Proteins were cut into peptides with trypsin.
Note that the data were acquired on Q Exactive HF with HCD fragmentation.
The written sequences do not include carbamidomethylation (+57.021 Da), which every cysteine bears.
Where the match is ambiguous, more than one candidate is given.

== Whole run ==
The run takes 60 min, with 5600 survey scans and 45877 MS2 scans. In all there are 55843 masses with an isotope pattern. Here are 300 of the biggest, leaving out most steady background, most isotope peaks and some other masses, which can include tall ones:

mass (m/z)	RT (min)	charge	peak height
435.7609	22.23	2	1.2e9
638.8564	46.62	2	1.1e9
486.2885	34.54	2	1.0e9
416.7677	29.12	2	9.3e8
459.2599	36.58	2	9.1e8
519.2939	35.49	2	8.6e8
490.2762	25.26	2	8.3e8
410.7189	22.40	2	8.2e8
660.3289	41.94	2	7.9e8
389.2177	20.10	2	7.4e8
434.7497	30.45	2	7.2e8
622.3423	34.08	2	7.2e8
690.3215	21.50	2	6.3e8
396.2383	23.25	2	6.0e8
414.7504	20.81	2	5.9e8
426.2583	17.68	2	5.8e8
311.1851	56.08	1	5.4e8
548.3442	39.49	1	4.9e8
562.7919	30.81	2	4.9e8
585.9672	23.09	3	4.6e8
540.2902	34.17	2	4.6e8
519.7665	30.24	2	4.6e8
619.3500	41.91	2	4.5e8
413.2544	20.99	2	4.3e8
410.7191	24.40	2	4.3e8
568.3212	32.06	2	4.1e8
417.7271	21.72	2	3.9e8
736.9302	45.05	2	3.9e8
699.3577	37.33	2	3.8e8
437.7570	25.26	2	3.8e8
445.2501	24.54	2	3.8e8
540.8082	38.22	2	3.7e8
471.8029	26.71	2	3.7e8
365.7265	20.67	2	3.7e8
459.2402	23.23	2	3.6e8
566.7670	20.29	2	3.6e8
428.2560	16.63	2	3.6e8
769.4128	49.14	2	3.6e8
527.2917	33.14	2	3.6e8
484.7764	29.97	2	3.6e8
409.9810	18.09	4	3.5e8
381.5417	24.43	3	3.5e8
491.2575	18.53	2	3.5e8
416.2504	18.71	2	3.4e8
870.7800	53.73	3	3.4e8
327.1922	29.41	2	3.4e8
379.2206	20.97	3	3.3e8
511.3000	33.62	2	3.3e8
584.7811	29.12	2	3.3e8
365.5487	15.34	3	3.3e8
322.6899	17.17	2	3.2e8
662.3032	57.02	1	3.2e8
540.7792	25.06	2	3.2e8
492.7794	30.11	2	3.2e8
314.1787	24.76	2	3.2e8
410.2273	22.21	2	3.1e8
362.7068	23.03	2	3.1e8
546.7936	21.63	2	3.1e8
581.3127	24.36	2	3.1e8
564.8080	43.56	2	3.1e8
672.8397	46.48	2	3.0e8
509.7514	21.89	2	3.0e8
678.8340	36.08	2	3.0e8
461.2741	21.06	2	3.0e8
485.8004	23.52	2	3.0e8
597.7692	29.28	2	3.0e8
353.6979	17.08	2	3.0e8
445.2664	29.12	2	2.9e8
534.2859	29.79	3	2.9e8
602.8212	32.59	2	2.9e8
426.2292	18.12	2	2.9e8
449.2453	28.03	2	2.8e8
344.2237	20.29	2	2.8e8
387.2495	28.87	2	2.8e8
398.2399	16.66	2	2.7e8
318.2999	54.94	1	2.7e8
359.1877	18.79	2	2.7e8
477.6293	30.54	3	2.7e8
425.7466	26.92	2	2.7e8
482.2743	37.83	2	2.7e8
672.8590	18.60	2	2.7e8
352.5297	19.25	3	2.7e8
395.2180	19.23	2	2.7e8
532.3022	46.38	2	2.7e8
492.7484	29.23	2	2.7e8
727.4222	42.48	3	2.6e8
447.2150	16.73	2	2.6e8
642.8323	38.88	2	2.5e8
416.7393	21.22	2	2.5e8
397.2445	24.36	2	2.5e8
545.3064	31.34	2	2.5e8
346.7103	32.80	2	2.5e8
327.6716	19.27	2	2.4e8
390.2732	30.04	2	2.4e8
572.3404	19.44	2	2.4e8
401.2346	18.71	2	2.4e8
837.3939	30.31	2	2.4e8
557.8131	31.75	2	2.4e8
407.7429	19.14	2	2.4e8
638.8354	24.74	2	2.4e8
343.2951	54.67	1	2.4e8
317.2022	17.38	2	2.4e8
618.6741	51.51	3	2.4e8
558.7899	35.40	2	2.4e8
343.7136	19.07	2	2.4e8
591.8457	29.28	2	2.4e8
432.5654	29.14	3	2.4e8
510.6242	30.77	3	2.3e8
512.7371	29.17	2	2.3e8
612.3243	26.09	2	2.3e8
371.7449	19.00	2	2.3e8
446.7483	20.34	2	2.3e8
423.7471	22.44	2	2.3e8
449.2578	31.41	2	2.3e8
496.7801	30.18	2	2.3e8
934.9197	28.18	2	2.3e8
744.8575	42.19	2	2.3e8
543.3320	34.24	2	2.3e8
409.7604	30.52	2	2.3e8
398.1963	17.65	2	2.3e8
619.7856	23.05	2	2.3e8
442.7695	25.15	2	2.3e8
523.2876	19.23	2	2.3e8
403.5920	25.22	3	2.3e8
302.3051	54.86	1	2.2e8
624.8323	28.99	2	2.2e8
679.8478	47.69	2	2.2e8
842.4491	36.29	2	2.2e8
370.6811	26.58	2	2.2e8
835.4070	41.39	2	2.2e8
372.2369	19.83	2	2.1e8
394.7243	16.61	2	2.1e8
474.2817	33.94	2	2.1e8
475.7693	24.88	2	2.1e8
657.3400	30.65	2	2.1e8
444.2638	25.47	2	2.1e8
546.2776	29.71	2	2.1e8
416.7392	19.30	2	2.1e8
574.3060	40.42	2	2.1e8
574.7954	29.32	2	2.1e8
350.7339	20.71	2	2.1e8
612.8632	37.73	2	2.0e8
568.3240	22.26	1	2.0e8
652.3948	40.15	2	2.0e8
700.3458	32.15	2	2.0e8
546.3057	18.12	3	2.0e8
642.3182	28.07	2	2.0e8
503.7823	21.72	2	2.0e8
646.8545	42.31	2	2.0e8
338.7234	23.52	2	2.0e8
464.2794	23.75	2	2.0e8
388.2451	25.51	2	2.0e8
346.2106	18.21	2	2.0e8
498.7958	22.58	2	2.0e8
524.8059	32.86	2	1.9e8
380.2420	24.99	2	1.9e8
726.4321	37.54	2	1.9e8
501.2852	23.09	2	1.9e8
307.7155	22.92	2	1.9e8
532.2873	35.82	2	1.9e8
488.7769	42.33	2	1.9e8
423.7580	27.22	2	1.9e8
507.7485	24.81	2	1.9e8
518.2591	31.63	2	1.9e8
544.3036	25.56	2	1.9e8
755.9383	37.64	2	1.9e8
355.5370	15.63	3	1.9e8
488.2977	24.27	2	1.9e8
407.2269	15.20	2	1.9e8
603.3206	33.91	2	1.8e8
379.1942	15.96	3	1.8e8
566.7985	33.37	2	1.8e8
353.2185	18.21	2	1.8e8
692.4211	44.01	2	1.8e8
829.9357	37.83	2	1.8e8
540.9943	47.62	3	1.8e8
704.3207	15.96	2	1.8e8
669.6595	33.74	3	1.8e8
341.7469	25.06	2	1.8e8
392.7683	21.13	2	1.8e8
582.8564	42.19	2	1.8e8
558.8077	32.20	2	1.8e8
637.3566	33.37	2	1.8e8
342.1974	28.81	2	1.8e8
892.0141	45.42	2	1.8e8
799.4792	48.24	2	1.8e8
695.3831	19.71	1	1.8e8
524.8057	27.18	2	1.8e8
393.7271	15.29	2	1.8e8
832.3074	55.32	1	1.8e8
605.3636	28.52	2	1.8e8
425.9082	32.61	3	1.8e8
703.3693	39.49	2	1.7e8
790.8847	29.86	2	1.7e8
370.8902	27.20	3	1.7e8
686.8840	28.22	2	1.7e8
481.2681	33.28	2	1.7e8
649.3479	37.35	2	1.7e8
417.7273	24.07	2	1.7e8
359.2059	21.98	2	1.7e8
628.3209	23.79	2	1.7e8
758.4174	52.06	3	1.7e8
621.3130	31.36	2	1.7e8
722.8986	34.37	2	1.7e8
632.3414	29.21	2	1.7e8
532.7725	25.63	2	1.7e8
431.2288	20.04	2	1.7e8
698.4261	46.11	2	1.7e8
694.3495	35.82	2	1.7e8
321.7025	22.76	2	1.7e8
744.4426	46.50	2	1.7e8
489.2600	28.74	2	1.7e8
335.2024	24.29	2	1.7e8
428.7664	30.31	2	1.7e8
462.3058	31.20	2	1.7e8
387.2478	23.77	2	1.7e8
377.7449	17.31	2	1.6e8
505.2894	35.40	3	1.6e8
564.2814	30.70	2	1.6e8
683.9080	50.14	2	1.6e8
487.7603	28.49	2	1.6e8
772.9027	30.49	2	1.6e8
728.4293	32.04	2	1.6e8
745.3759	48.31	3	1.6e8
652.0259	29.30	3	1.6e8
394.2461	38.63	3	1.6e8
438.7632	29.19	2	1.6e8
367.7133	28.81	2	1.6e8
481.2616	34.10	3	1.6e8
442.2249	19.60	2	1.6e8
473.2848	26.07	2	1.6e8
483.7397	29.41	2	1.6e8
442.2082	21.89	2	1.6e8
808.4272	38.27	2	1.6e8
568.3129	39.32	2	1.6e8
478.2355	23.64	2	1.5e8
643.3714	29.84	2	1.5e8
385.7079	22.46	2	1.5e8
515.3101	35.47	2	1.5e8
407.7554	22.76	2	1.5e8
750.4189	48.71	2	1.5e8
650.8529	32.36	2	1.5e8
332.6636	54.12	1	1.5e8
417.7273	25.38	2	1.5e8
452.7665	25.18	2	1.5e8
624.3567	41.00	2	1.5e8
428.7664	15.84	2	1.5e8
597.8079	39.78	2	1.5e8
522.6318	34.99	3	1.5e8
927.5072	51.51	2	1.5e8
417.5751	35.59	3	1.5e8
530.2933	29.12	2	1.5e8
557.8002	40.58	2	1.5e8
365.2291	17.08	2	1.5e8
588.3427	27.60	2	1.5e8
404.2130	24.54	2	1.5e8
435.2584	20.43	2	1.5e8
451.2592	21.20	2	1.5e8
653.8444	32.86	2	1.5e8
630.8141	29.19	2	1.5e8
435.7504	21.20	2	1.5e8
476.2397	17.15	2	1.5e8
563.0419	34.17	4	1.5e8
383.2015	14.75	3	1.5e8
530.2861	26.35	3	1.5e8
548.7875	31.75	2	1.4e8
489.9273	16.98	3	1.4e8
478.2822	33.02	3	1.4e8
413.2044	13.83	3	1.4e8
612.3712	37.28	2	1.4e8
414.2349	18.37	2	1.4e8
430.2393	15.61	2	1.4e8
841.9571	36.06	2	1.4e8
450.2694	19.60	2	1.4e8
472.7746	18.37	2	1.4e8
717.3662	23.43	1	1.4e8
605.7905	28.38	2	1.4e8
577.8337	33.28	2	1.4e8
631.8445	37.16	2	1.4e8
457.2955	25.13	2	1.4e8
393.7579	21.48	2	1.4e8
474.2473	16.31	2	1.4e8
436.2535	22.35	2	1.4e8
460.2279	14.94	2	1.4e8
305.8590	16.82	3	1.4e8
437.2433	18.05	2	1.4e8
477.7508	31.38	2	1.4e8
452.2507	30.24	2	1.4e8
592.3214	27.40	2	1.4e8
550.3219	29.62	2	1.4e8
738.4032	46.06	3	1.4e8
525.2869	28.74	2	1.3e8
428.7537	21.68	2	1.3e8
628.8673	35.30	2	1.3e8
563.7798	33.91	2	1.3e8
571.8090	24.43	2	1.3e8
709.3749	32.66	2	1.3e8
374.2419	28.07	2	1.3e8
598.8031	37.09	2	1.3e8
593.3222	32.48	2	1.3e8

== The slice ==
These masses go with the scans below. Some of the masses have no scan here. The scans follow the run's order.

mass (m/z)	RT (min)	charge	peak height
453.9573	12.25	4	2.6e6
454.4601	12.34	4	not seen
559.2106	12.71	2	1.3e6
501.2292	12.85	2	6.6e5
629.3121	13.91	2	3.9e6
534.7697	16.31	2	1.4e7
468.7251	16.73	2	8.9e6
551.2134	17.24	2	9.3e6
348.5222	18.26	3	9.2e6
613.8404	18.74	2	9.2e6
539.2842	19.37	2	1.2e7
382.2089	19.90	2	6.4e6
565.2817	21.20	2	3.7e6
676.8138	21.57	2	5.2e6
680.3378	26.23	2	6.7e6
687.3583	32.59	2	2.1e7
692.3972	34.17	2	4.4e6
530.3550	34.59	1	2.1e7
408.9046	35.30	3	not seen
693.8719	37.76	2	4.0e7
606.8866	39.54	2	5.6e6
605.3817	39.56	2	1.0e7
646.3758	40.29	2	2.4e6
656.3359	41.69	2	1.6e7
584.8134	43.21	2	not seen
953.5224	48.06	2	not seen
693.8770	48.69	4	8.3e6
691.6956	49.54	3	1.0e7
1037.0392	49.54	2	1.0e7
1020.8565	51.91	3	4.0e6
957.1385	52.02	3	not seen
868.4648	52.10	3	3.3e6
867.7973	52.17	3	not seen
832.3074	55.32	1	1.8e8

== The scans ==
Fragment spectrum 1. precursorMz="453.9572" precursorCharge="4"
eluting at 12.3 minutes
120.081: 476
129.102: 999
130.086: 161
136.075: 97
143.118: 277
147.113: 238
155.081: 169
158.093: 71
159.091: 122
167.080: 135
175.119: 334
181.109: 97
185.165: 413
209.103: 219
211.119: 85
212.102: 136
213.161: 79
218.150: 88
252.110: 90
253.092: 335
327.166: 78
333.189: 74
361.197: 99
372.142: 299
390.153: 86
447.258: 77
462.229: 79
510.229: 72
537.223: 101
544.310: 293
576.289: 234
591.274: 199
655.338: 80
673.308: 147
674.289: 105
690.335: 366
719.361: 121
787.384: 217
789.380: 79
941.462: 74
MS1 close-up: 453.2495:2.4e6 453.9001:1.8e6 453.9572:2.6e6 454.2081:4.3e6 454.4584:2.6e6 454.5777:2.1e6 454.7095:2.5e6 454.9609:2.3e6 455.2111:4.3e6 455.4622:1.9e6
Assigned peaks: 120.081 -> imm(F), 690.335 -> y(5), 253.092 -> b(2), 175.119 -> y(1), 372.142 -> b(3)-H2O, 576.289 -> y(4), 787.384 -> y(6), 673.308 -> y(5)-NH3, 159.091 -> imm(W), 674.289 -> b(5), 537.223 -> b(4), 361.197 -> y(2), 390.153 -> b(3), 158.093 -> y(1)-NH3
Sequence: HDHFHNTHPNTNWR (confidence 0.99)

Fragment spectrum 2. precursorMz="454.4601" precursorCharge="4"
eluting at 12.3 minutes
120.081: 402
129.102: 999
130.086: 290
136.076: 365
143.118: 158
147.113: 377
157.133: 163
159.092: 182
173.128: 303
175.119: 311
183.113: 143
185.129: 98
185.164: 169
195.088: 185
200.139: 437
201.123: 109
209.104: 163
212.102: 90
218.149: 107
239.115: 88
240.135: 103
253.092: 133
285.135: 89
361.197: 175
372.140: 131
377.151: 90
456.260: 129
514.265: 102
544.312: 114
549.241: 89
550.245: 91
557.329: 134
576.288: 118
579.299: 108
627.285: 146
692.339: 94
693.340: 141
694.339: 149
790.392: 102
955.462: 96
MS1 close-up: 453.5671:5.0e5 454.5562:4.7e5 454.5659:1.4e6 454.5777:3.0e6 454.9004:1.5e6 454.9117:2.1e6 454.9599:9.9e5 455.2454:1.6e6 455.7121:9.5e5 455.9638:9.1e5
Assigned peaks: 120.081 -> imm(F), 175.119 -> y(1), 159.092 -> imm(W), 361.197 -> y(2), 253.092 -> b(2), 372.140 -> b(3)-H2O, 576.288 -> y(4)
Sequence: HDHFHNTHPNTNWR isolated at M+2 (confidence 0.60)

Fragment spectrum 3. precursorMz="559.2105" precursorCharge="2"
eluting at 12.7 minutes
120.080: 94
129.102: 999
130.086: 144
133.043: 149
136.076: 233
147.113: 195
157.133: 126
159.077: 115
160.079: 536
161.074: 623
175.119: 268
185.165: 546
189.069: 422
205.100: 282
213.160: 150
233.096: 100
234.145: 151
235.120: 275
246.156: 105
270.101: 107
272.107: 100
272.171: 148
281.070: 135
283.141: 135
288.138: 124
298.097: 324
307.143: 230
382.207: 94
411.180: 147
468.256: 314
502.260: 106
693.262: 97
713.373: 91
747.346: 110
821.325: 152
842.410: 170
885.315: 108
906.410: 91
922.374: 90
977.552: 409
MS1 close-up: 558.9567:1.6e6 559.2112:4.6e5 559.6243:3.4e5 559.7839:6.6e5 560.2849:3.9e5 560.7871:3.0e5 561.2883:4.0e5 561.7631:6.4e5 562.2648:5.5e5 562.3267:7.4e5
Assigned peaks: 129.102 -> y(1)-H2O, 205.100 -> a(2), 307.143 -> y(2), 147.113 -> y(1), 821.325 -> y(8)-CH4SO, 133.043 -> imm(C(cam)), 130.086 -> y(1)-NH3, 885.315 -> y(8), 233.096 -> b(2), 272.107 -> b(3)-H2O, 922.374 -> y(9)-CH4SO
Sequence: MTGAGMM[+15.9949]DCK (confidence 0.50); else MTGAGM[+15.9949]MDCK (confidence 0.40)

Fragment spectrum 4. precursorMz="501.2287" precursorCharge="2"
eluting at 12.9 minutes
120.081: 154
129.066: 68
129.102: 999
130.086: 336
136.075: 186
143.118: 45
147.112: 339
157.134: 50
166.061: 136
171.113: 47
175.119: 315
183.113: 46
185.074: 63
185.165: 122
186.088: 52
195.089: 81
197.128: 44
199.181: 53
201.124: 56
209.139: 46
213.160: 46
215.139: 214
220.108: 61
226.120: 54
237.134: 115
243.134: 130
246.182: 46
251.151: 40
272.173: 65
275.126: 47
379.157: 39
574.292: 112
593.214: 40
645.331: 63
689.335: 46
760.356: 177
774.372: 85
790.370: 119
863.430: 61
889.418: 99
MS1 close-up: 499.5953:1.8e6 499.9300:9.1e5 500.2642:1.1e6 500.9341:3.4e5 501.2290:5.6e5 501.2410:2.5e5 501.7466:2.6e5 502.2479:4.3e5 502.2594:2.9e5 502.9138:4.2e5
Assigned peaks: none
Sequence: unidentified

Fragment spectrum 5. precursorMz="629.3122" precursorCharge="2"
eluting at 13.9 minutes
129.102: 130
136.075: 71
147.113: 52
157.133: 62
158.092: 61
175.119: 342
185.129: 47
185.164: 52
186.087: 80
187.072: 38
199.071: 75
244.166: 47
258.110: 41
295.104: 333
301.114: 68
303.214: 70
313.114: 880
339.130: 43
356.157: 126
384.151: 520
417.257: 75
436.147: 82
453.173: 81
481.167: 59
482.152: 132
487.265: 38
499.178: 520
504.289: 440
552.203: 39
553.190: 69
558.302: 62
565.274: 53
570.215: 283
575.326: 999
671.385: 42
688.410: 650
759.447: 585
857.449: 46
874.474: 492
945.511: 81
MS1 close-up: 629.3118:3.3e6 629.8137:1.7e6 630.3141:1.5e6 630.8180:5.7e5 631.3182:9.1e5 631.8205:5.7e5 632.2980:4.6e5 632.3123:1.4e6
Assigned peaks: 575.326 -> y(5), 313.114 -> b(3), 688.410 -> y(6), 759.447 -> y(7), 384.151 -> b(4), 499.178 -> b(5), 874.474 -> y(8), 504.289 -> y(4), 175.119 -> y(1), 295.104 -> b(3)-H2O, 570.215 -> b(6), 482.152 -> b(5)-NH3, 356.157 -> a(4), 945.511 -> y(9), 186.087 -> internal-NA, 199.071 -> b(2), 417.257 -> y(3), 303.214 -> y(2), 553.190 -> b(6)-NH3, 301.114 -> internal-NAD, 157.133 -> internal-AL-CO, 558.302 -> y(5)-NH3, 158.092 -> y(1)-NH3, 481.167 -> b(5)-H2O, 185.129 -> internal-AL, 857.449 -> y(8)-NH3, 671.385 -> y(6)-NH3, 258.110 -> internal-ADA, 552.203 -> b(6)-H2O, 187.072 -> internal-AD, 487.265 -> y(4)-NH3
Sequence: [-17.0265]-QSNADALASNKR (confidence 0.99)

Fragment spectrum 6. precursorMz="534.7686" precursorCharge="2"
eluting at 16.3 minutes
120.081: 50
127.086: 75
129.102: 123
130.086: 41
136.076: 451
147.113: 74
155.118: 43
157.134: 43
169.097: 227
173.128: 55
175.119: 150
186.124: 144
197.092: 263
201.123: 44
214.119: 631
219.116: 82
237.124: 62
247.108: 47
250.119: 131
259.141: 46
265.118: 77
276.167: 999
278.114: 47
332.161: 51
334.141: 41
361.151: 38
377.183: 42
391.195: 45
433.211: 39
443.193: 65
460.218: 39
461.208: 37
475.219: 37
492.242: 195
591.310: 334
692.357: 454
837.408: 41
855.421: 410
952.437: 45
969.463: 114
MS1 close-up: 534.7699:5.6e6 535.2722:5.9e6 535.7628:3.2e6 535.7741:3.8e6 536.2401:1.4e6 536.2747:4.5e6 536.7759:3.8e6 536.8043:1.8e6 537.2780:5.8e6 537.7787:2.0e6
Assigned peaks: 276.167 -> y(2), 214.119 -> b(2), 692.357 -> y(6), 136.076 -> imm(Y), 855.421 -> y(7), 591.310 -> y(5), 197.092 -> b(2)-NH3, 492.242 -> y(4), 175.119 -> y(1), 186.124 -> a(2), 250.119 -> internal-NY-CO, 969.463 -> y(8), 265.118 -> internal-YT, 237.124 -> internal-YT-CO, 173.128 -> internal-TV-CO, 247.108 -> internal-YT-H2O, 278.114 -> internal-NY, 259.141 -> y(2)-NH3, 391.195 -> y(3), 952.437 -> y(8)-NH3, 201.123 -> internal-TV, 377.183 -> b(3), 837.408 -> y(7)-H2O, 460.218 -> b(4)-H2O, 475.219 -> y(4)-NH3
Sequence: VNYTVTDTR (confidence 0.99)

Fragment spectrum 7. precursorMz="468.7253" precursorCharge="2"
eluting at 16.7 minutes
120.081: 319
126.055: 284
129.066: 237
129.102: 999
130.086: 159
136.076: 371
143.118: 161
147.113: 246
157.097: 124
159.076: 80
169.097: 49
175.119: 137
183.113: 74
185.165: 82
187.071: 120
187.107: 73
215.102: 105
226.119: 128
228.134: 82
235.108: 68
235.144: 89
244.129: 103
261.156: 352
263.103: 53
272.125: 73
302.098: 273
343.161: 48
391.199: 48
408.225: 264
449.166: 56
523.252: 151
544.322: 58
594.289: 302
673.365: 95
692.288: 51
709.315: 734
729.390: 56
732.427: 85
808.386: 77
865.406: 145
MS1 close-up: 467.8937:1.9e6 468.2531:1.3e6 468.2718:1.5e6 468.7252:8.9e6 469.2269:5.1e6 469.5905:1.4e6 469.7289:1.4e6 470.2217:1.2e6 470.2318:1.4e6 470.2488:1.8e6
Assigned peaks: 129.102 -> y(1)-H2O, 709.315 -> y(6), 261.156 -> y(2), 120.081 -> imm(F), 594.289 -> y(5), 302.098 -> internal-DAD, 408.225 -> y(3), 147.113 -> y(1), 129.066 -> b(2), 130.086 -> y(1)-NH3, 523.252 -> y(4), 865.406 -> y(8), 157.097 -> internal-GV, 187.071 -> internal-DA, 215.102 -> internal-VD, 244.129 -> y(2)-NH3, 228.134 -> b(3), 159.076 -> internal-DA-CO, 808.386 -> y(7), 272.125 -> internal-GVD, 187.107 -> internal-VD-CO, 235.108 -> internal-DF-CO, 449.166 -> internal-DADF, 263.103 -> internal-DF, 692.288 -> y(6)-NH3, 343.161 -> b(4), 391.199 -> y(3)-NH3
Sequence: AGVDADFNK (confidence 0.99)

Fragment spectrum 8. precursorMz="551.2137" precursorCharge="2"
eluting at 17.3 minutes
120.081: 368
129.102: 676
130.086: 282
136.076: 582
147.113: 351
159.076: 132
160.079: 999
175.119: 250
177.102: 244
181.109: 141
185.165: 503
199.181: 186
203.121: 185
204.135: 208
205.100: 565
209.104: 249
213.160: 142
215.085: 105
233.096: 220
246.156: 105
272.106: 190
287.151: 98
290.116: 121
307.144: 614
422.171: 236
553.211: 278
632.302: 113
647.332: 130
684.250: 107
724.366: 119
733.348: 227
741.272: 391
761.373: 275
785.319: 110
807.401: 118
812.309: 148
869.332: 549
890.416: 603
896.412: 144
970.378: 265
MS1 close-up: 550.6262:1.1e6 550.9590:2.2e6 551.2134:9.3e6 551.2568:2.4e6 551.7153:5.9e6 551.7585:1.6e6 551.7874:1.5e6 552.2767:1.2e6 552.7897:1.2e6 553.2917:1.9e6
Assigned peaks: 129.102 -> y(1)-H2O, 307.144 -> y(2), 205.100 -> a(2), 869.332 -> y(8), 741.272 -> y(6), 147.113 -> y(1), 130.086 -> y(1)-NH3, 553.211 -> y(4), 970.378 -> y(9), 422.171 -> y(3), 233.096 -> b(2), 272.106 -> b(3)-H2O, 812.309 -> y(7), 290.116 -> b(3), 684.250 -> y(5), 215.085 -> b(2)-H2O
Sequence: MTGAGMMDCK (confidence 0.99)

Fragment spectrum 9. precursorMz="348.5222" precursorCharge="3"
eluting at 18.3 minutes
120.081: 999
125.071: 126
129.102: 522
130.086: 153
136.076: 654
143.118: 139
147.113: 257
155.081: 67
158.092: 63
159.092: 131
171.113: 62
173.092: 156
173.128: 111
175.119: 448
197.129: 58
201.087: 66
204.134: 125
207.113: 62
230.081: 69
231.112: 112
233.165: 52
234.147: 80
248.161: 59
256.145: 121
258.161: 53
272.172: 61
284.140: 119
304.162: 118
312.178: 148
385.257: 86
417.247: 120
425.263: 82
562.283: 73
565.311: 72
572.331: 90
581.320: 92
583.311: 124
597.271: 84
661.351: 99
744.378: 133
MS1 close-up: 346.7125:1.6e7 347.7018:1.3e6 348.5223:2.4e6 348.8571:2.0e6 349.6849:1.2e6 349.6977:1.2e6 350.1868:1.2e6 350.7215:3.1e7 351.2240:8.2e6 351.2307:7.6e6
Assigned peaks: 129.102 -> y(1)-H2O, 147.113 -> y(1), 130.086 -> y(1)-NH3, 159.092 -> imm(W), 204.134 -> y(2), 661.351 -> y(6), 562.283 -> y(5), 197.129 -> b(2)
Sequence: VPWVDDKGK (confidence 0.90)

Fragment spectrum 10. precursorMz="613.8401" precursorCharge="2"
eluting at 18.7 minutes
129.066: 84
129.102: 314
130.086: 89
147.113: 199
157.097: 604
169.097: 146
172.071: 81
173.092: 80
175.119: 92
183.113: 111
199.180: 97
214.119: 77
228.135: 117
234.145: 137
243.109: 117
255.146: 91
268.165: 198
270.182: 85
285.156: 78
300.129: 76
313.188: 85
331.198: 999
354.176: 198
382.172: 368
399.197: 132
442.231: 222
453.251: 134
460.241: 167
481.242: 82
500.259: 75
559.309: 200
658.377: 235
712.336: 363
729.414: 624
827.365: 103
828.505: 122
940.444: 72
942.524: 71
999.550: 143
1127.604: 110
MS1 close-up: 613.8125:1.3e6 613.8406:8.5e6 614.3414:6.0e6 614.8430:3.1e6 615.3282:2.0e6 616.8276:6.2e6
Assigned peaks: 331.198 -> y(3), 729.414 -> y(7), 157.097 -> b(2), 382.172 -> b(5)-NH3, 129.102 -> a(2), 658.377 -> y(6), 442.231 -> y(4)-H2O, 559.309 -> y(5), 147.113 -> y(1), 460.241 -> y(4), 999.550 -> y(10), 234.145 -> y(2), 399.197 -> b(5), 243.109 -> internal-AGN, 228.135 -> b(3), 1127.604 -> y(12), 130.086 -> y(1)-NH3, 313.188 -> y(3)-H2O, 270.182 -> internal-VAV, 129.066 -> internal-GA, 481.242 -> b(6)-NH3, 172.071 -> internal-GN, 285.156 -> b(4), 214.119 -> internal-NV, 300.129 -> internal-GAGN, 942.524 -> y(9)
Sequence: VGAGNVAVVEPSK (confidence 0.99)

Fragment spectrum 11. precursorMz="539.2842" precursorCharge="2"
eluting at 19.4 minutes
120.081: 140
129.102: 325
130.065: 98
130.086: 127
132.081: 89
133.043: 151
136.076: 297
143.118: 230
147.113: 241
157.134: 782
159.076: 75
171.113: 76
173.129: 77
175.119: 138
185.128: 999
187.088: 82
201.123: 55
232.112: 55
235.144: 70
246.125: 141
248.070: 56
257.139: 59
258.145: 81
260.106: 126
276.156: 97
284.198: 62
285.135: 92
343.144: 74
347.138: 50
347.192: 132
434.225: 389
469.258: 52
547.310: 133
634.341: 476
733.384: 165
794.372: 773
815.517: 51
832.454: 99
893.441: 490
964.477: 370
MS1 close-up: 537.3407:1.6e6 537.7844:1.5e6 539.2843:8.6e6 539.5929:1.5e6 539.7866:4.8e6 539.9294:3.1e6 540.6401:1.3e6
Assigned peaks: 185.128 -> b(2), 157.134 -> a(2), 794.372 -> y(7), 893.441 -> y(8), 634.341 -> y(6), 434.225 -> y(4), 964.477 -> y(9), 129.102 -> y(1)-H2O, 147.113 -> y(1), 143.118 -> internal-AV-CO, 133.043 -> imm(C(cam)), 547.310 -> y(5), 347.192 -> y(3), 130.086 -> y(1)-NH3, 260.106 -> internal-VC, 276.156 -> y(2), 258.145 -> y(2)-H2O, 173.129 -> internal-SI-CO, 171.113 -> internal-AV, 159.076 -> internal-SA, 284.198 -> b(3), 248.070 -> internal-CS, 201.123 -> internal-SI, 232.112 -> internal-VC-CO, 347.138 -> internal-VCS
Sequence: IAVCSISAEK (confidence 0.99)

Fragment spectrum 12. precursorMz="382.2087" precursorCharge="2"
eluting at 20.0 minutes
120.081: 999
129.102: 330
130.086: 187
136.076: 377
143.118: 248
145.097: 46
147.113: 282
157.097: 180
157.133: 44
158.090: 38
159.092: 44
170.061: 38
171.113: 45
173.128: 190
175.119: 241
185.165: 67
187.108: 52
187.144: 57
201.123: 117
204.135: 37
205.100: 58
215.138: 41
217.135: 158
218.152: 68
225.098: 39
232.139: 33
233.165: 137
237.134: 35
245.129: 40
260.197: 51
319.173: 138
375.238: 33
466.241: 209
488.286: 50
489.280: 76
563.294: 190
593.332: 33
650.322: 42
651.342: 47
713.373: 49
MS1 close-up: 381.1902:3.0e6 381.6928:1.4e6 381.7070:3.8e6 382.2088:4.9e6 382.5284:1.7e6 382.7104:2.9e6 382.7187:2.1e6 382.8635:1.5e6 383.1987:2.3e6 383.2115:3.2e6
Assigned peaks: 120.081 -> imm(F), 175.119 -> y(1), 466.241 -> y(4), 173.128 -> a(2), 563.294 -> y(5), 217.135 -> internal-PF-CO, 319.173 -> y(3), 201.123 -> b(2), 650.322 -> y(6), 245.129 -> internal-PF, 158.090 -> y(1)-NH3, 232.139 -> y(2)
Sequence: LSPFSGR (confidence 0.45); else ISPFSGR (confidence 0.45)

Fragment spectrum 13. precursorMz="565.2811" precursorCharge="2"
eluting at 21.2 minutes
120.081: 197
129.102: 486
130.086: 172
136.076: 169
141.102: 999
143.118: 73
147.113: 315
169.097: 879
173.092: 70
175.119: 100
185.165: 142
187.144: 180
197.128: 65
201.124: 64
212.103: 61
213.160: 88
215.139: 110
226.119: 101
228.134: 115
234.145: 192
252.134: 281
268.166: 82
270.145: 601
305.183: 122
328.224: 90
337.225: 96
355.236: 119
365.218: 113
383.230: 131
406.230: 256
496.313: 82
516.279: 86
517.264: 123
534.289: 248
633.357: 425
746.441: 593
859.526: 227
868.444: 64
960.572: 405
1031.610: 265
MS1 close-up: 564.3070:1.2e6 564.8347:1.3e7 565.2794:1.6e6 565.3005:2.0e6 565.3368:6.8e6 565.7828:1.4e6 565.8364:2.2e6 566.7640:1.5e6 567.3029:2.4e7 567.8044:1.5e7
Assigned peaks: 129.102 -> y(1)-H2O, 147.113 -> y(1), 120.081 -> imm(F), 130.086 -> y(1)-NH3, 136.076 -> imm(Y), 228.134 -> b(2)
Sequence: LNTEYTFNK (confidence 0.90)

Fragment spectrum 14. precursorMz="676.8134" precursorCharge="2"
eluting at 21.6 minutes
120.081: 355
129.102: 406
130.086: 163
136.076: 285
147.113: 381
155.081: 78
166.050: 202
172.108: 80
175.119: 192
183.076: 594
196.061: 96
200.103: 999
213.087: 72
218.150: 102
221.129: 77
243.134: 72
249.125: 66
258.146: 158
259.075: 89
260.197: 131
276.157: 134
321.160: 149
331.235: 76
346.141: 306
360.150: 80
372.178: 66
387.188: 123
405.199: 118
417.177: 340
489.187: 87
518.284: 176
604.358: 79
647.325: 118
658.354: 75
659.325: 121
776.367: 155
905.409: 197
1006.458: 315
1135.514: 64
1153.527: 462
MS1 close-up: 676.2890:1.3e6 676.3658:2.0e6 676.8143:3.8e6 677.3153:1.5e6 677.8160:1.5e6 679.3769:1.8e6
Assigned peaks: 200.103 -> b(2), 183.076 -> b(2)-NH3, 1153.527 -> y(9), 129.102 -> y(1)-H2O, 147.113 -> y(1), 120.081 -> imm(F), 1006.458 -> y(8), 905.409 -> y(7), 518.284 -> y(4), 130.086 -> y(1)-NH3, 258.146 -> y(2)-H2O, 776.367 -> y(6), 276.157 -> y(2), 387.188 -> y(3)-H2O, 405.199 -> y(3), 647.325 -> y(5), 489.187 -> internal-TEEE, 172.108 -> a(2), 221.129 -> internal-FT-CO, 243.134 -> internal-EL, 249.125 -> internal-FT, 372.178 -> internal-EEL, 1135.514 -> y(9)-H2O
Sequence: AQFTEEELEEK (confidence 0.99)

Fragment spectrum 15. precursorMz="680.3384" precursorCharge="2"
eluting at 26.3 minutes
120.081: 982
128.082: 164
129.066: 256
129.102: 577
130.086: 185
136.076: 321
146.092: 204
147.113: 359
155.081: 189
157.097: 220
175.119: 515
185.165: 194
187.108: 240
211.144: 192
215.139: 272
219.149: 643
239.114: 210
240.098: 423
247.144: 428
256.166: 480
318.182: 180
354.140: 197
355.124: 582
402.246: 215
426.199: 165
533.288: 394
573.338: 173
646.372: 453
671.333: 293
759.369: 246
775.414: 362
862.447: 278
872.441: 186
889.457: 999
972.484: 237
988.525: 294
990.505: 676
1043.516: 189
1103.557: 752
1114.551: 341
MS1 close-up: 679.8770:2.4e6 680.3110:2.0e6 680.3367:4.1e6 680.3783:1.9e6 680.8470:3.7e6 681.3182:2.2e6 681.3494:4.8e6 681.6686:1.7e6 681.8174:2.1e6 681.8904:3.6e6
Assigned peaks: 889.457 -> y(7), 1103.557 -> y(9), 355.124 -> b(3)-NH3, 175.119 -> y(1), 646.372 -> y(5), 240.098 -> b(2)-NH3, 533.288 -> y(4), 775.414 -> y(6), 988.525 -> y(8), 671.333 -> parent-H2O 2+, 402.246 -> y(3), 239.114 -> b(2)-H2O, 354.140 -> b(3)-H2O
Sequence: QQDVNELMQVR (confidence 0.99)

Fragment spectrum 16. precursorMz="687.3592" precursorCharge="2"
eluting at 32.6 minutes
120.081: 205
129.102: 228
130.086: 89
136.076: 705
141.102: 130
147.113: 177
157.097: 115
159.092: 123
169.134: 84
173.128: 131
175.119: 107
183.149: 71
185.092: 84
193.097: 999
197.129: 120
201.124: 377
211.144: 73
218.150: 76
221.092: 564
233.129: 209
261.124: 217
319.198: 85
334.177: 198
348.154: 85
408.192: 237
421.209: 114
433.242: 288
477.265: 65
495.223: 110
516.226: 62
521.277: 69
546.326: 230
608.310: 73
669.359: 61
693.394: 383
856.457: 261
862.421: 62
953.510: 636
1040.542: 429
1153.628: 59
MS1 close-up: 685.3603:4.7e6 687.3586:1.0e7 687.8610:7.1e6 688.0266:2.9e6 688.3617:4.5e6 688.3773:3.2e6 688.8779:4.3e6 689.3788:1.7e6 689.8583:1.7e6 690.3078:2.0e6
Assigned peaks: 193.097 -> a(2), 136.076 -> imm(Y), 953.510 -> y(8), 221.092 -> b(2), 1040.542 -> y(9), 693.394 -> y(6), 201.124 -> y(2)-NH3, 433.242 -> y(4), 856.457 -> y(7), 408.192 -> internal-PYF, 546.326 -> y(5), 129.102 -> y(1)-H2O, 261.124 -> internal-PY, 233.129 -> internal-PY-CO, 120.081 -> imm(F), 334.177 -> b(3), 147.113 -> y(1), 157.097 -> internal-SP-CO, 421.209 -> b(4), 495.223 -> internal-SPYF, 130.086 -> y(1)-NH3, 319.198 -> y(3), 348.154 -> internal-SPY, 185.092 -> internal-SP, 218.150 -> y(2), 521.277 -> internal-PYFI, 1153.628 -> y(10)
Sequence: GYISPYFINTAK (confidence 0.99)

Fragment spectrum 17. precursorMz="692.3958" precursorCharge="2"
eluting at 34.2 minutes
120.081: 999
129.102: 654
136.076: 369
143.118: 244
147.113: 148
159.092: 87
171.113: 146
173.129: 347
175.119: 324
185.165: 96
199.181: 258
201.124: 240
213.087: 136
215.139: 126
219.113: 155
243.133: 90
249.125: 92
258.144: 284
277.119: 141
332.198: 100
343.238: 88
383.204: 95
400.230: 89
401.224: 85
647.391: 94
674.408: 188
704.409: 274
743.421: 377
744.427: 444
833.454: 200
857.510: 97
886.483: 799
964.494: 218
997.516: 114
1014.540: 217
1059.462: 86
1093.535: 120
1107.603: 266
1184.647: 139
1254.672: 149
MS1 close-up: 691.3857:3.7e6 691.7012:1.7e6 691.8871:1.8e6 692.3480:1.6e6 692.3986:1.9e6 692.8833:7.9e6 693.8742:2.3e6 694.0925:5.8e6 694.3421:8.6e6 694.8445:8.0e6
Assigned peaks: 120.081 -> imm(F), 744.427 -> y(6) isotope, 743.421 -> y(6), 136.076 -> imm(Y), 175.119 -> y(1), 383.204 -> y(3)-NH3, 400.230 -> y(3)
Sequence: KFSYLPFVPQR isolated at M+2 (confidence 0.50)

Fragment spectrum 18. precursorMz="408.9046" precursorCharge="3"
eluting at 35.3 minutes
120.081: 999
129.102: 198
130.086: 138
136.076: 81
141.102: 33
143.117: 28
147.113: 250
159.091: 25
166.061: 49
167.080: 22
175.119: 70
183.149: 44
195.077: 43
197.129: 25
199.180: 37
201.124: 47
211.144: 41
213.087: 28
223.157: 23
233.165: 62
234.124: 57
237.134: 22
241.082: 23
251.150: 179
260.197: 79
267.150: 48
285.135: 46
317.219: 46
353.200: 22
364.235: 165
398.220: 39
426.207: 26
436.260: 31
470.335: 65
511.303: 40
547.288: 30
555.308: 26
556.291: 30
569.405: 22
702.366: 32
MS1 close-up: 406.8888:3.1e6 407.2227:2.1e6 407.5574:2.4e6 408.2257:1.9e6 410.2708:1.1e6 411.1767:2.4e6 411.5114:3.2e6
Assigned peaks: 120.081 -> imm(F), 147.113 -> y(1), 129.102 -> y(1)-H2O, 130.086 -> y(1)-NH3, 260.197 -> y(2), 470.335 -> y(4), 285.135 -> internal-FH, 183.149 -> internal-PI-CO, 211.144 -> internal-PI, 398.220 -> internal-LFH, 197.129 -> internal-VP, 241.082 -> b(2)-H2O, 237.134 -> internal-HV, 569.405 -> y(5)
Sequence: EELFHVPILK (confidence 0.90)

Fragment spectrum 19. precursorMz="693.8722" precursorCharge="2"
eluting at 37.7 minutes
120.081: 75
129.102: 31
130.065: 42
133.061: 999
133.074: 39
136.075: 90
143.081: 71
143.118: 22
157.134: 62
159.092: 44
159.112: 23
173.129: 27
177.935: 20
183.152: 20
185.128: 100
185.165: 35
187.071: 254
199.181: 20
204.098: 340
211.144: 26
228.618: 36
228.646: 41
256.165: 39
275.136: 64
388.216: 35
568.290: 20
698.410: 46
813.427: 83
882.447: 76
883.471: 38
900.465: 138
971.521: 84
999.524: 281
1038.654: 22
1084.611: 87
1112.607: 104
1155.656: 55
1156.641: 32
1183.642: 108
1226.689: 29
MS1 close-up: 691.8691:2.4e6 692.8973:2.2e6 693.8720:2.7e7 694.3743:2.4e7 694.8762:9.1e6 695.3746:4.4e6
Assigned peaks: 133.061 -> y(1), 204.098 -> y(2), 999.524 -> b(8), 187.071 -> y(2)-NH3, 900.465 -> b(7), 1183.642 -> b(10), 1112.607 -> b(9), 185.128 -> internal-LA, 1084.611 -> a(9), 813.427 -> b(6), 882.447 -> b(7)-H2O, 143.081 -> internal-AA, 275.136 -> y(3), 157.134 -> internal-LA-CO, 1155.656 -> a(10), 698.410 -> b(5), 159.092 -> imm(W), 256.165 -> internal-LAA, 388.216 -> y(4), 568.290 -> b(4)-NH3
Sequence: LREWIDSVLAAN (confidence 0.99)

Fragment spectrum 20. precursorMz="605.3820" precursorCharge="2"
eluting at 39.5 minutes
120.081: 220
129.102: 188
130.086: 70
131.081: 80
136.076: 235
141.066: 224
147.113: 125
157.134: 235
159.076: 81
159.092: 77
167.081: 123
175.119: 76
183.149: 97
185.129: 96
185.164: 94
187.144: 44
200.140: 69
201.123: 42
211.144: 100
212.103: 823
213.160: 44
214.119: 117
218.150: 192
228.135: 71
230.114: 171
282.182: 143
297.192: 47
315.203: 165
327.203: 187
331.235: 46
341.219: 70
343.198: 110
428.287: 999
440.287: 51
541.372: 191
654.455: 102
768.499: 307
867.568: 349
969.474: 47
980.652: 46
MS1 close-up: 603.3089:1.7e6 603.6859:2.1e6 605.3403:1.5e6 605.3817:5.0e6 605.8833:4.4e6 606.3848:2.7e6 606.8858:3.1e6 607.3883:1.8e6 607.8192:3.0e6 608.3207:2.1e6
Assigned peaks: 428.287 -> y(4), 212.103 -> b(3)-H2O, 867.568 -> y(8), 768.499 -> y(7), 157.134 -> internal-AI-CO, 141.066 -> b(2)-H2O, 218.150 -> y(2), 541.372 -> y(5), 129.102 -> y(1)-H2O, 327.203 -> internal-IVN, 230.114 -> b(3), 315.203 -> a(4), 282.182 -> internal-PLA, 147.113 -> y(1), 214.119 -> internal-VN, 343.198 -> b(4), 654.455 -> y(6), 211.144 -> internal-LP, 183.149 -> internal-LP-CO, 185.129 -> internal-AI, 185.164 -> internal-IV-CO, 159.076 -> b(2), 131.081 -> a(2), 228.135 -> internal-NL, 130.086 -> y(1)-NH3, 341.219 -> internal-NLL, 200.140 -> y(2)-H2O, 440.287 -> internal-IVNL, 980.652 -> y(9), 331.235 -> y(3), 213.160 -> internal-IV, 201.123 -> y(2)-NH3
Sequence: GTAIVNLLPLAK (confidence 0.99)

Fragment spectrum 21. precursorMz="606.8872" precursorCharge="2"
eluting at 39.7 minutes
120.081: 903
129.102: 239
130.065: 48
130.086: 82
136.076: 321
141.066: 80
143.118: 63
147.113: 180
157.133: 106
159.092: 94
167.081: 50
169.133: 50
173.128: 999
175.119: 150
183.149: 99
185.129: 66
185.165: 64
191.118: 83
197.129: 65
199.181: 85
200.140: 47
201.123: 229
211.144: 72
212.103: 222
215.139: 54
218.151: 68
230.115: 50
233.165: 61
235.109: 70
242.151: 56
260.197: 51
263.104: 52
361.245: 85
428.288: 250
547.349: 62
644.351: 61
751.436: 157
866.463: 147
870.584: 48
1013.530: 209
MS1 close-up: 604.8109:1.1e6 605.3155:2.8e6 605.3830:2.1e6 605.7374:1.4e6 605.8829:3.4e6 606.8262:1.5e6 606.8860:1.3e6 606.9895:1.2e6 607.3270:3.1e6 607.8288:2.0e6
Assigned peaks: 428.288 -> y(4), 129.102 -> y(1)-H2O, 201.123 -> y(2)-NH3, 212.103 -> b(3)-H2O, 147.113 -> y(1), 130.086 -> y(1)-NH3, 141.066 -> b(2)-H2O, 218.151 -> y(2), 230.115 -> b(3), 200.140 -> y(2)-H2O
Sequence: GTAIVNLLPLAK isolated at M+3 (confidence 0.85)

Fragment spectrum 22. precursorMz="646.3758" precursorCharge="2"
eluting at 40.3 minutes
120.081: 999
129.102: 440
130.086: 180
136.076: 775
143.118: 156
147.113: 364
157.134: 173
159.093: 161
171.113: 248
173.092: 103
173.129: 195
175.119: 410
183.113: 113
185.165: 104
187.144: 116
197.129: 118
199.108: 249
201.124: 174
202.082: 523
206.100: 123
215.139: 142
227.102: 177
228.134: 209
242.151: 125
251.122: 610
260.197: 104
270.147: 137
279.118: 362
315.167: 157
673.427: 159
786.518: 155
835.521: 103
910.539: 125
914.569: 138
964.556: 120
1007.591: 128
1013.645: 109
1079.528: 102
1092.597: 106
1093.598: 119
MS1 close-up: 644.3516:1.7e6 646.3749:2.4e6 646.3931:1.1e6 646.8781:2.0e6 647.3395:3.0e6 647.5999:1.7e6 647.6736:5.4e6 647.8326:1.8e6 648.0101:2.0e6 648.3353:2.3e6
Assigned peaks: 120.081 -> imm(F), 251.122 -> a(2), 129.102 -> y(1)-H2O, 147.113 -> y(1), 279.118 -> b(2), 130.086 -> y(1)-NH3, 673.427 -> y(6), 786.518 -> y(7), 914.569 -> y(8), 1013.645 -> y(9), 260.197 -> y(2)
Sequence: MFVQLATQLIK (confidence 0.99)

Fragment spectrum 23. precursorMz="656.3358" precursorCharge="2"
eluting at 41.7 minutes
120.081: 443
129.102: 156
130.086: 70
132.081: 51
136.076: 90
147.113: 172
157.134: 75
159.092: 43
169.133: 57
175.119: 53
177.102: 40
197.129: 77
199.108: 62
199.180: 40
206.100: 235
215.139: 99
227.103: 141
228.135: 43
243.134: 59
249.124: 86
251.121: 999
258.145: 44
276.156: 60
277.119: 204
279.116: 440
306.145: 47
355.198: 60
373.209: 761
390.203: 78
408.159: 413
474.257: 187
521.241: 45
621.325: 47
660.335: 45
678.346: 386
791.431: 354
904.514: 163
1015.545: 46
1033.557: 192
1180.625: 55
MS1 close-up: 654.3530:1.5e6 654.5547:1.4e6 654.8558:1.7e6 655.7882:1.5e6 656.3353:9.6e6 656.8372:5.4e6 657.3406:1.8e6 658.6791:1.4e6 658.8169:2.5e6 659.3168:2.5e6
Assigned peaks: 251.121 -> a(2), 373.209 -> y(3), 120.081 -> imm(F), 279.116 -> b(2), 408.159 -> b(3), 678.346 -> y(6), 791.431 -> y(7), 277.119 -> internal-FE, 1033.557 -> y(9), 474.257 -> y(4), 147.113 -> y(1), 904.514 -> y(8), 129.102 -> y(1)-H2O, 227.103 -> internal-PE, 215.139 -> internal-EI-CO, 249.124 -> internal-FT, 390.203 -> internal-FEI, 130.086 -> y(1)-NH3, 199.108 -> internal-TP, 276.156 -> y(2), 355.198 -> y(3)-H2O, 243.134 -> internal-EI, 1180.625 -> y(10), 306.145 -> internal-GFT, 621.325 -> y(5), 1015.545 -> y(9)-H2O, 521.241 -> b(4), 660.335 -> y(6)-H2O, 258.145 -> y(2)-H2O
Sequence: MFEILGFTPEK (confidence 0.99)

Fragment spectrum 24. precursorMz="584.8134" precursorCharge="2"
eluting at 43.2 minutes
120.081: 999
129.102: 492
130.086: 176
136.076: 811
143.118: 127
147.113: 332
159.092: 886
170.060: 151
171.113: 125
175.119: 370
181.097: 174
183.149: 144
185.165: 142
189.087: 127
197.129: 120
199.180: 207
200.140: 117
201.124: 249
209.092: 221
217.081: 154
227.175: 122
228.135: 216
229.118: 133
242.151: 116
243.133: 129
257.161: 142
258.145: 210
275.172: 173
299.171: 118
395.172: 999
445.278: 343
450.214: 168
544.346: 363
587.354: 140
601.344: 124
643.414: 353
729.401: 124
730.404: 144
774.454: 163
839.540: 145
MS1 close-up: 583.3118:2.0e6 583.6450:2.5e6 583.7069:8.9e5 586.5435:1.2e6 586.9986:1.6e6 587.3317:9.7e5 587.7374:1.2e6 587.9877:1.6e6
Assigned peaks: 395.172 -> b(3), 159.092 -> imm(W), 129.102 -> y(1)-H2O, 544.346 -> y(5), 643.414 -> y(6), 445.278 -> y(4), 147.113 -> y(1), 209.092 -> b(2), 258.145 -> y(2)-NH3, 130.086 -> y(1)-NH3, 181.097 -> a(2), 275.172 -> y(2), 774.454 -> y(7), 257.161 -> y(2)-H2O, 143.118 -> internal-GL-CO, 171.113 -> internal-GL, 299.171 -> internal-GLQ, 242.151 -> internal-LQ
Sequence: [-17.0265]-QPWMVVGLQK (confidence 0.99)

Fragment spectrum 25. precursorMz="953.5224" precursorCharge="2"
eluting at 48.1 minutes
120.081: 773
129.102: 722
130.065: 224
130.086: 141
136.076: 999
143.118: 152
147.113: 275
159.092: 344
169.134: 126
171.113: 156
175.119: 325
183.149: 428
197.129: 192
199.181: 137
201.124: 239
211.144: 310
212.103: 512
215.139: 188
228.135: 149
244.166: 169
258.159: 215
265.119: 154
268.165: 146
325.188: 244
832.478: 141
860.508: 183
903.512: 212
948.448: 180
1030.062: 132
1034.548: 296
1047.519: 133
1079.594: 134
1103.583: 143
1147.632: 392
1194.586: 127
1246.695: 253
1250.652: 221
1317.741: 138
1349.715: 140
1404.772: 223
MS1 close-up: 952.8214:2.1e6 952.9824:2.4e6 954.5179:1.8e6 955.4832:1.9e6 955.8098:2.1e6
Assigned peaks: 1147.632 -> y(10), 159.092 -> imm(W), 175.119 -> y(1), 1034.548 -> y(9), 1246.695 -> y(11), 201.124 -> b(2), 1404.772 -> y(13), 903.512 -> y(8), 832.478 -> y(7), 1317.741 -> y(12)
Sequence: LSTAQSAVLMATGLIWSR isolated at M+1 (confidence 0.99)

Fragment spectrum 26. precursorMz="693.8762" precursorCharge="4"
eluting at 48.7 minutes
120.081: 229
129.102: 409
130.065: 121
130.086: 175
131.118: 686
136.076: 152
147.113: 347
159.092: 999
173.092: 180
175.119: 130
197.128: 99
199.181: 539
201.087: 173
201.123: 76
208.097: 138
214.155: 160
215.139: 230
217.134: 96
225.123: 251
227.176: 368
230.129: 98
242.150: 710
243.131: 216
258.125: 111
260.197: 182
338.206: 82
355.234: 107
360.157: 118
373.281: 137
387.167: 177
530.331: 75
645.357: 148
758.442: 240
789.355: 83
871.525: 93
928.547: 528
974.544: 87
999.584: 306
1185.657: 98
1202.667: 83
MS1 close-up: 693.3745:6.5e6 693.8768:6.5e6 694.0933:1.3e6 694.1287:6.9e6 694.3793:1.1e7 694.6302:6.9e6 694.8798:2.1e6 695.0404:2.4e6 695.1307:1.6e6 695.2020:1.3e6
Assigned peaks: 159.092 -> imm(W), 242.150 -> b(2), 129.102 -> y(1)-H2O, 147.113 -> y(1), 225.123 -> b(2)-NH3, 120.081 -> imm(F), 260.197 -> y(2), 130.086 -> y(1)-NH3, 214.155 -> a(2), 373.281 -> y(3), 360.157 -> internal-PFD, 355.234 -> b(3), 1202.667 -> y(10), 789.355 -> internal-PFDKWD, 338.206 -> b(3)-NH3
Sequence: LQLLEPFDKWDGKDLEDMLILIK (confidence 0.90)
Probable co-eluting peptide: AEWAGLLDELLR, charge 2, m/z 693.37; its peaks: 175.119 -> y(1), 201.087 -> b(2), 387.167 -> b(3), 530.331 -> y(4), 645.357 -> y(5), 758.442 -> y(6), 871.525 -> y(7), 928.547 -> y(8), 999.584 -> y(9), 1185.657 -> y(10)

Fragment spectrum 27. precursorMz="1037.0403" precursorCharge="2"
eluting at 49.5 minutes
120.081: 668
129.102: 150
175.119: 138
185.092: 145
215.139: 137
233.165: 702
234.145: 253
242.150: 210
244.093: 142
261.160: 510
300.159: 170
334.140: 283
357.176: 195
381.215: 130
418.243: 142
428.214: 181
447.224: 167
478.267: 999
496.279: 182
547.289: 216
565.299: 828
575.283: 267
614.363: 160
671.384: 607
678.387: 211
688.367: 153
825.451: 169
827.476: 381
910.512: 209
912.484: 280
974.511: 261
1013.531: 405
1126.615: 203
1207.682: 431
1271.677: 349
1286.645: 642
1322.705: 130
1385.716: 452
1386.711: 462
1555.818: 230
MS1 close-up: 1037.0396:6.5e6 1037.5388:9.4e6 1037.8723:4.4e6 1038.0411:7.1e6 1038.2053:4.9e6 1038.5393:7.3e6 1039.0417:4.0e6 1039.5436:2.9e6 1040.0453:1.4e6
Assigned peaks: 478.267 -> y(4), 565.299 -> y(5), 233.165 -> a(2), 120.081 -> imm(F), 1286.645 -> y(11), 261.160 -> b(2), 1386.711 -> y(12) isotope, 1385.716 -> y(12), 1013.531 -> y(9), 334.140 -> internal-FAD, 912.484 -> y(8), 575.283 -> b(6), 234.145 -> y(2), 1555.818 -> y(14), 547.289 -> y(5)-H2O, 678.387 -> y(6), 242.150 -> internal-AGL, 1126.615 -> y(10), 357.176 -> internal-DAGL, 825.451 -> y(7), 447.224 -> b(4), 688.367 -> b(7), 129.102 -> y(1)-H2O, 185.092 -> internal-SP, 244.093 -> internal-DAG, 215.139 -> internal-IT, 381.215 -> y(3)
Sequence: LFADAGLVCITSFISPFSK (confidence 0.99)

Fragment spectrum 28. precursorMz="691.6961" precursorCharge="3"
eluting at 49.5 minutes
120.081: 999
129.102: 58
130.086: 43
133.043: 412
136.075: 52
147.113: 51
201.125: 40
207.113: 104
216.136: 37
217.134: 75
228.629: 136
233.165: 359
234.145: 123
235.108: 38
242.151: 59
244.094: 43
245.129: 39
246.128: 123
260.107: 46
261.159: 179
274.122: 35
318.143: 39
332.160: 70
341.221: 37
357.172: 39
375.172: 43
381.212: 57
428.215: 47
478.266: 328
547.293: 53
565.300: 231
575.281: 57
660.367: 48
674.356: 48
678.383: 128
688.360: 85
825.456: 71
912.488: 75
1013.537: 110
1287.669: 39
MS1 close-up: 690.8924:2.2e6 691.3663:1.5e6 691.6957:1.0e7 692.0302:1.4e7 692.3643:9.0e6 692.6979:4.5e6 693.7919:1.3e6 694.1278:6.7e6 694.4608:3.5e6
The same neutral mass as scan 27, in a different charge state and at about the same time. Recurring here: scan 27's y(2), y(3), y(4), y(5), y(6), y(7), y(8) and y(9).
Assigned peaks: 120.081 -> imm(F), 133.043 -> imm(C(cam)), 233.165 -> a(2), 478.266 -> y(4), 565.300 -> y(5), 261.159 -> b(2), 678.383 -> y(6), 234.145 -> y(2), 246.128 -> internal-CI-CO, 1013.537 -> y(9), 207.113 -> internal-SF-CO, 688.360 -> b(7), 217.134 -> internal-PF-CO, 912.488 -> y(8), 825.456 -> y(7), 332.160 -> internal-SPF, 242.151 -> internal-AGL, 129.102 -> y(1)-H2O, 575.281 -> b(6), 381.212 -> y(3), 547.293 -> y(5)-H2O, 147.113 -> y(1), 660.367 -> y(6)-H2O, 260.107 -> internal-VC, 244.094 -> internal-DAG, 375.172 -> internal-CIT, 130.086 -> y(1)-NH3, 201.125 -> internal-IS, 245.129 -> internal-PF, 235.108 -> internal-SF, 341.221 -> internal-AGLV, 216.136 -> y(2)-H2O, 274.122 -> internal-CI
Sequence: LFADAGLVCITSFISPFSK (confidence 0.99)

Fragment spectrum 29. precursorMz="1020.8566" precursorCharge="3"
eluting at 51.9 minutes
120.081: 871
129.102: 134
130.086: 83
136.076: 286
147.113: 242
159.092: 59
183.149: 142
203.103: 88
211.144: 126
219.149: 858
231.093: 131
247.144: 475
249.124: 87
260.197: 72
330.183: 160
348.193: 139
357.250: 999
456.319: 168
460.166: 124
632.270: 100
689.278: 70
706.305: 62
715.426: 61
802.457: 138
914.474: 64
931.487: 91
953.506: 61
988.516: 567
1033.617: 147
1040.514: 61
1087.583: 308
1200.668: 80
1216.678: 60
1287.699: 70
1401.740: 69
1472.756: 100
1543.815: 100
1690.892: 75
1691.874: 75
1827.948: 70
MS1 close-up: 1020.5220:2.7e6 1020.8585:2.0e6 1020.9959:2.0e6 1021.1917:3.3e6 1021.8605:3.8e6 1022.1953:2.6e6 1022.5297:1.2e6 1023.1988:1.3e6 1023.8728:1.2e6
Assigned peaks: none
Sequence: unidentified

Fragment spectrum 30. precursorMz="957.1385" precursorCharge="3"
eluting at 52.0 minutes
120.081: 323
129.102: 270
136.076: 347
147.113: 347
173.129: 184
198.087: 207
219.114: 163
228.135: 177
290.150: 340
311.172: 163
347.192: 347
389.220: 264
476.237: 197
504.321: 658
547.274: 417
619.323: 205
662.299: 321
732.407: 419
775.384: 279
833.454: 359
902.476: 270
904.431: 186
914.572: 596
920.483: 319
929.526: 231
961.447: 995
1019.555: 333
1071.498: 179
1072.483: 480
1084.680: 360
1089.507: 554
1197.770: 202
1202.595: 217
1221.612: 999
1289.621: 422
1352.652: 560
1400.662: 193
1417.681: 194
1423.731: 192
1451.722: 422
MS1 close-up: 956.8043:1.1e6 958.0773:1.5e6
Assigned peaks: 1221.612 -> b(11), 961.447 -> y(9), 1352.652 -> b(12), 1089.507 -> y(10), 1072.483 -> y(10)-NH3, 1451.722 -> b(13), 1289.621 -> y(12), 732.407 -> b(6), 547.274 -> y(5), 833.454 -> b(7), 147.113 -> y(1), 347.192 -> y(3), 1019.555 -> b(9), 120.081 -> imm(F), 662.299 -> y(6), 920.483 -> b(8), 775.384 -> y(7), 129.102 -> y(1)-H2O, 902.476 -> b(8)-H2O, 1202.595 -> y(11), 619.323 -> b(5), 476.237 -> y(4), 1417.681 -> y(13), 1400.662 -> y(13)-NH3, 1423.731 -> a(13), 904.431 -> y(8), 1071.498 -> y(10)-H2O, 228.135 -> internal-VQ
Sequence: RLDSFLTSVSDMVQSIQGELDAEAEK isolated at M+1 (confidence 0.99)

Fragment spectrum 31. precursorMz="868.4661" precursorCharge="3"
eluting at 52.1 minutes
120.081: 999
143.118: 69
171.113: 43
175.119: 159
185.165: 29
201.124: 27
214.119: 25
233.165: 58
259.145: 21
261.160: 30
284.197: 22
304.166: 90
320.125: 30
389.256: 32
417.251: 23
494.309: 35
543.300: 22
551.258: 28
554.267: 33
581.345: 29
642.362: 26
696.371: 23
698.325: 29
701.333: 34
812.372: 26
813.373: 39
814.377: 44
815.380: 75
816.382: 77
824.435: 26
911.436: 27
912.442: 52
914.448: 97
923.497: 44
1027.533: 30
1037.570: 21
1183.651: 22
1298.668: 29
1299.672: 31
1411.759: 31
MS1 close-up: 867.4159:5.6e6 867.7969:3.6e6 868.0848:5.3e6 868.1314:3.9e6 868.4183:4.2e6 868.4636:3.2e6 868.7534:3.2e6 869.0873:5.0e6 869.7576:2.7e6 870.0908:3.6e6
Assigned peaks: 120.081 -> imm(F), 143.118 -> a(2), 233.165 -> internal-FL-CO, 923.497 -> y(8), 171.113 -> b(2), 494.309 -> y(4), 1299.672 -> y(11) isotope, 1411.759 -> y(12), 261.160 -> internal-FL, 1298.668 -> y(11), 581.345 -> y(5), 201.124 -> internal-IS, 824.435 -> y(7), 214.119 -> internal-NV, 696.371 -> y(6), 284.197 -> b(3), 1183.651 -> y(10)
Sequence: GLISSNVGMAFLLDFIVQDSPHIK isolated at M+2 (confidence 0.90)

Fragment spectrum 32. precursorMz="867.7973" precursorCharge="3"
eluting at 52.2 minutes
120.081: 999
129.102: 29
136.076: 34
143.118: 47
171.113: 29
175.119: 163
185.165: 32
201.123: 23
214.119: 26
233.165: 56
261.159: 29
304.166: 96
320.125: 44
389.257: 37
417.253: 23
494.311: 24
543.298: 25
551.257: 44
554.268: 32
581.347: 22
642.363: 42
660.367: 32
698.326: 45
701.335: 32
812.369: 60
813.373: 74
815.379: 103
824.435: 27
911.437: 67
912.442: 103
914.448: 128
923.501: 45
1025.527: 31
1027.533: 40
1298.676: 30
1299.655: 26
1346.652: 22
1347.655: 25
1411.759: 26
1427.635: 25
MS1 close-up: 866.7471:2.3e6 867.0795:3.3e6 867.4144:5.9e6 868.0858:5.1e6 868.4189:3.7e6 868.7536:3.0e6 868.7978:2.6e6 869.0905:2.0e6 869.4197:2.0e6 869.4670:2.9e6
Assigned peaks: 120.081 -> imm(F), 233.165 -> internal-FL-CO, 143.118 -> a(2), 923.501 -> y(8), 1298.676 -> y(11), 171.113 -> b(2), 261.159 -> internal-FL, 129.102 -> y(1)-H2O, 824.435 -> y(7), 1411.759 -> y(12), 214.119 -> internal-NV, 494.311 -> y(4), 201.123 -> internal-IS, 581.347 -> y(5)
Sequence: GLISSNVGMAFLLDFIVQDSPHIK (confidence 0.90)

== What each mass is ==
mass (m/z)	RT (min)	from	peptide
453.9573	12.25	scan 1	HDHFHNTHPNTNWR
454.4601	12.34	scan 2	HDHFHNTHPNTNWR isolated at M+2 (uncertain)
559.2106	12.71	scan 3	MTGAGMM[+15.9949]DCK (site uncertain)
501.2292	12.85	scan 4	no label
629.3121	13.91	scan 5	[-17.0265]-QSNADALASNKR
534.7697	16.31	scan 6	VNYTVTDTR
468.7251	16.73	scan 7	AGVDADFNK
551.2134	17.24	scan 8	MTGAGMMDCK
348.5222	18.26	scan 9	VPWVDDKGK
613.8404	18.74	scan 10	VGAGNVAVVEPSK
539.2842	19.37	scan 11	IAVCSISAEK
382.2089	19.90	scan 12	LSPFSGR (I or L uncertain)
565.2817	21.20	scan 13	LNTEYTFNK
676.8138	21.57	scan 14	AQFTEEELEEK
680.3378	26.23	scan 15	QQDVNELMQVR
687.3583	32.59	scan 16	GYISPYFINTAK
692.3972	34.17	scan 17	KFSYLPFVPQR isolated at M+2 (uncertain)
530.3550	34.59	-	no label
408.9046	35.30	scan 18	EELFHVPILK
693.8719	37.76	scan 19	LREWIDSVLAAN
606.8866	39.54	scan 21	GTAIVNLLPLAK isolated at M+3
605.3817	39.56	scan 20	GTAIVNLLPLAK
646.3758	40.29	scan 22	MFVQLATQLIK
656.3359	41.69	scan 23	MFEILGFTPEK
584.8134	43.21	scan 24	[-17.0265]-QPWMVVGLQK
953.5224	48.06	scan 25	LSTAQSAVLMATGLIWSR isolated at M+1
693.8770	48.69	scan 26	LQLLEPFDKWDGKDLEDMLILIK
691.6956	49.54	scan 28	LFADAGLVCITSFISPFSK
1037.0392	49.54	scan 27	LFADAGLVCITSFISPFSK
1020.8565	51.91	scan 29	no label
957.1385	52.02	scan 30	RLDSFLTSVSDMVQSIQGELDAEAEK isolated at M+1
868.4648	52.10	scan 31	GLISSNVGMAFLLDFIVQDSPHIK isolated at M+2
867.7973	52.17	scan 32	GLISSNVGMAFLLDFIVQDSPHIK
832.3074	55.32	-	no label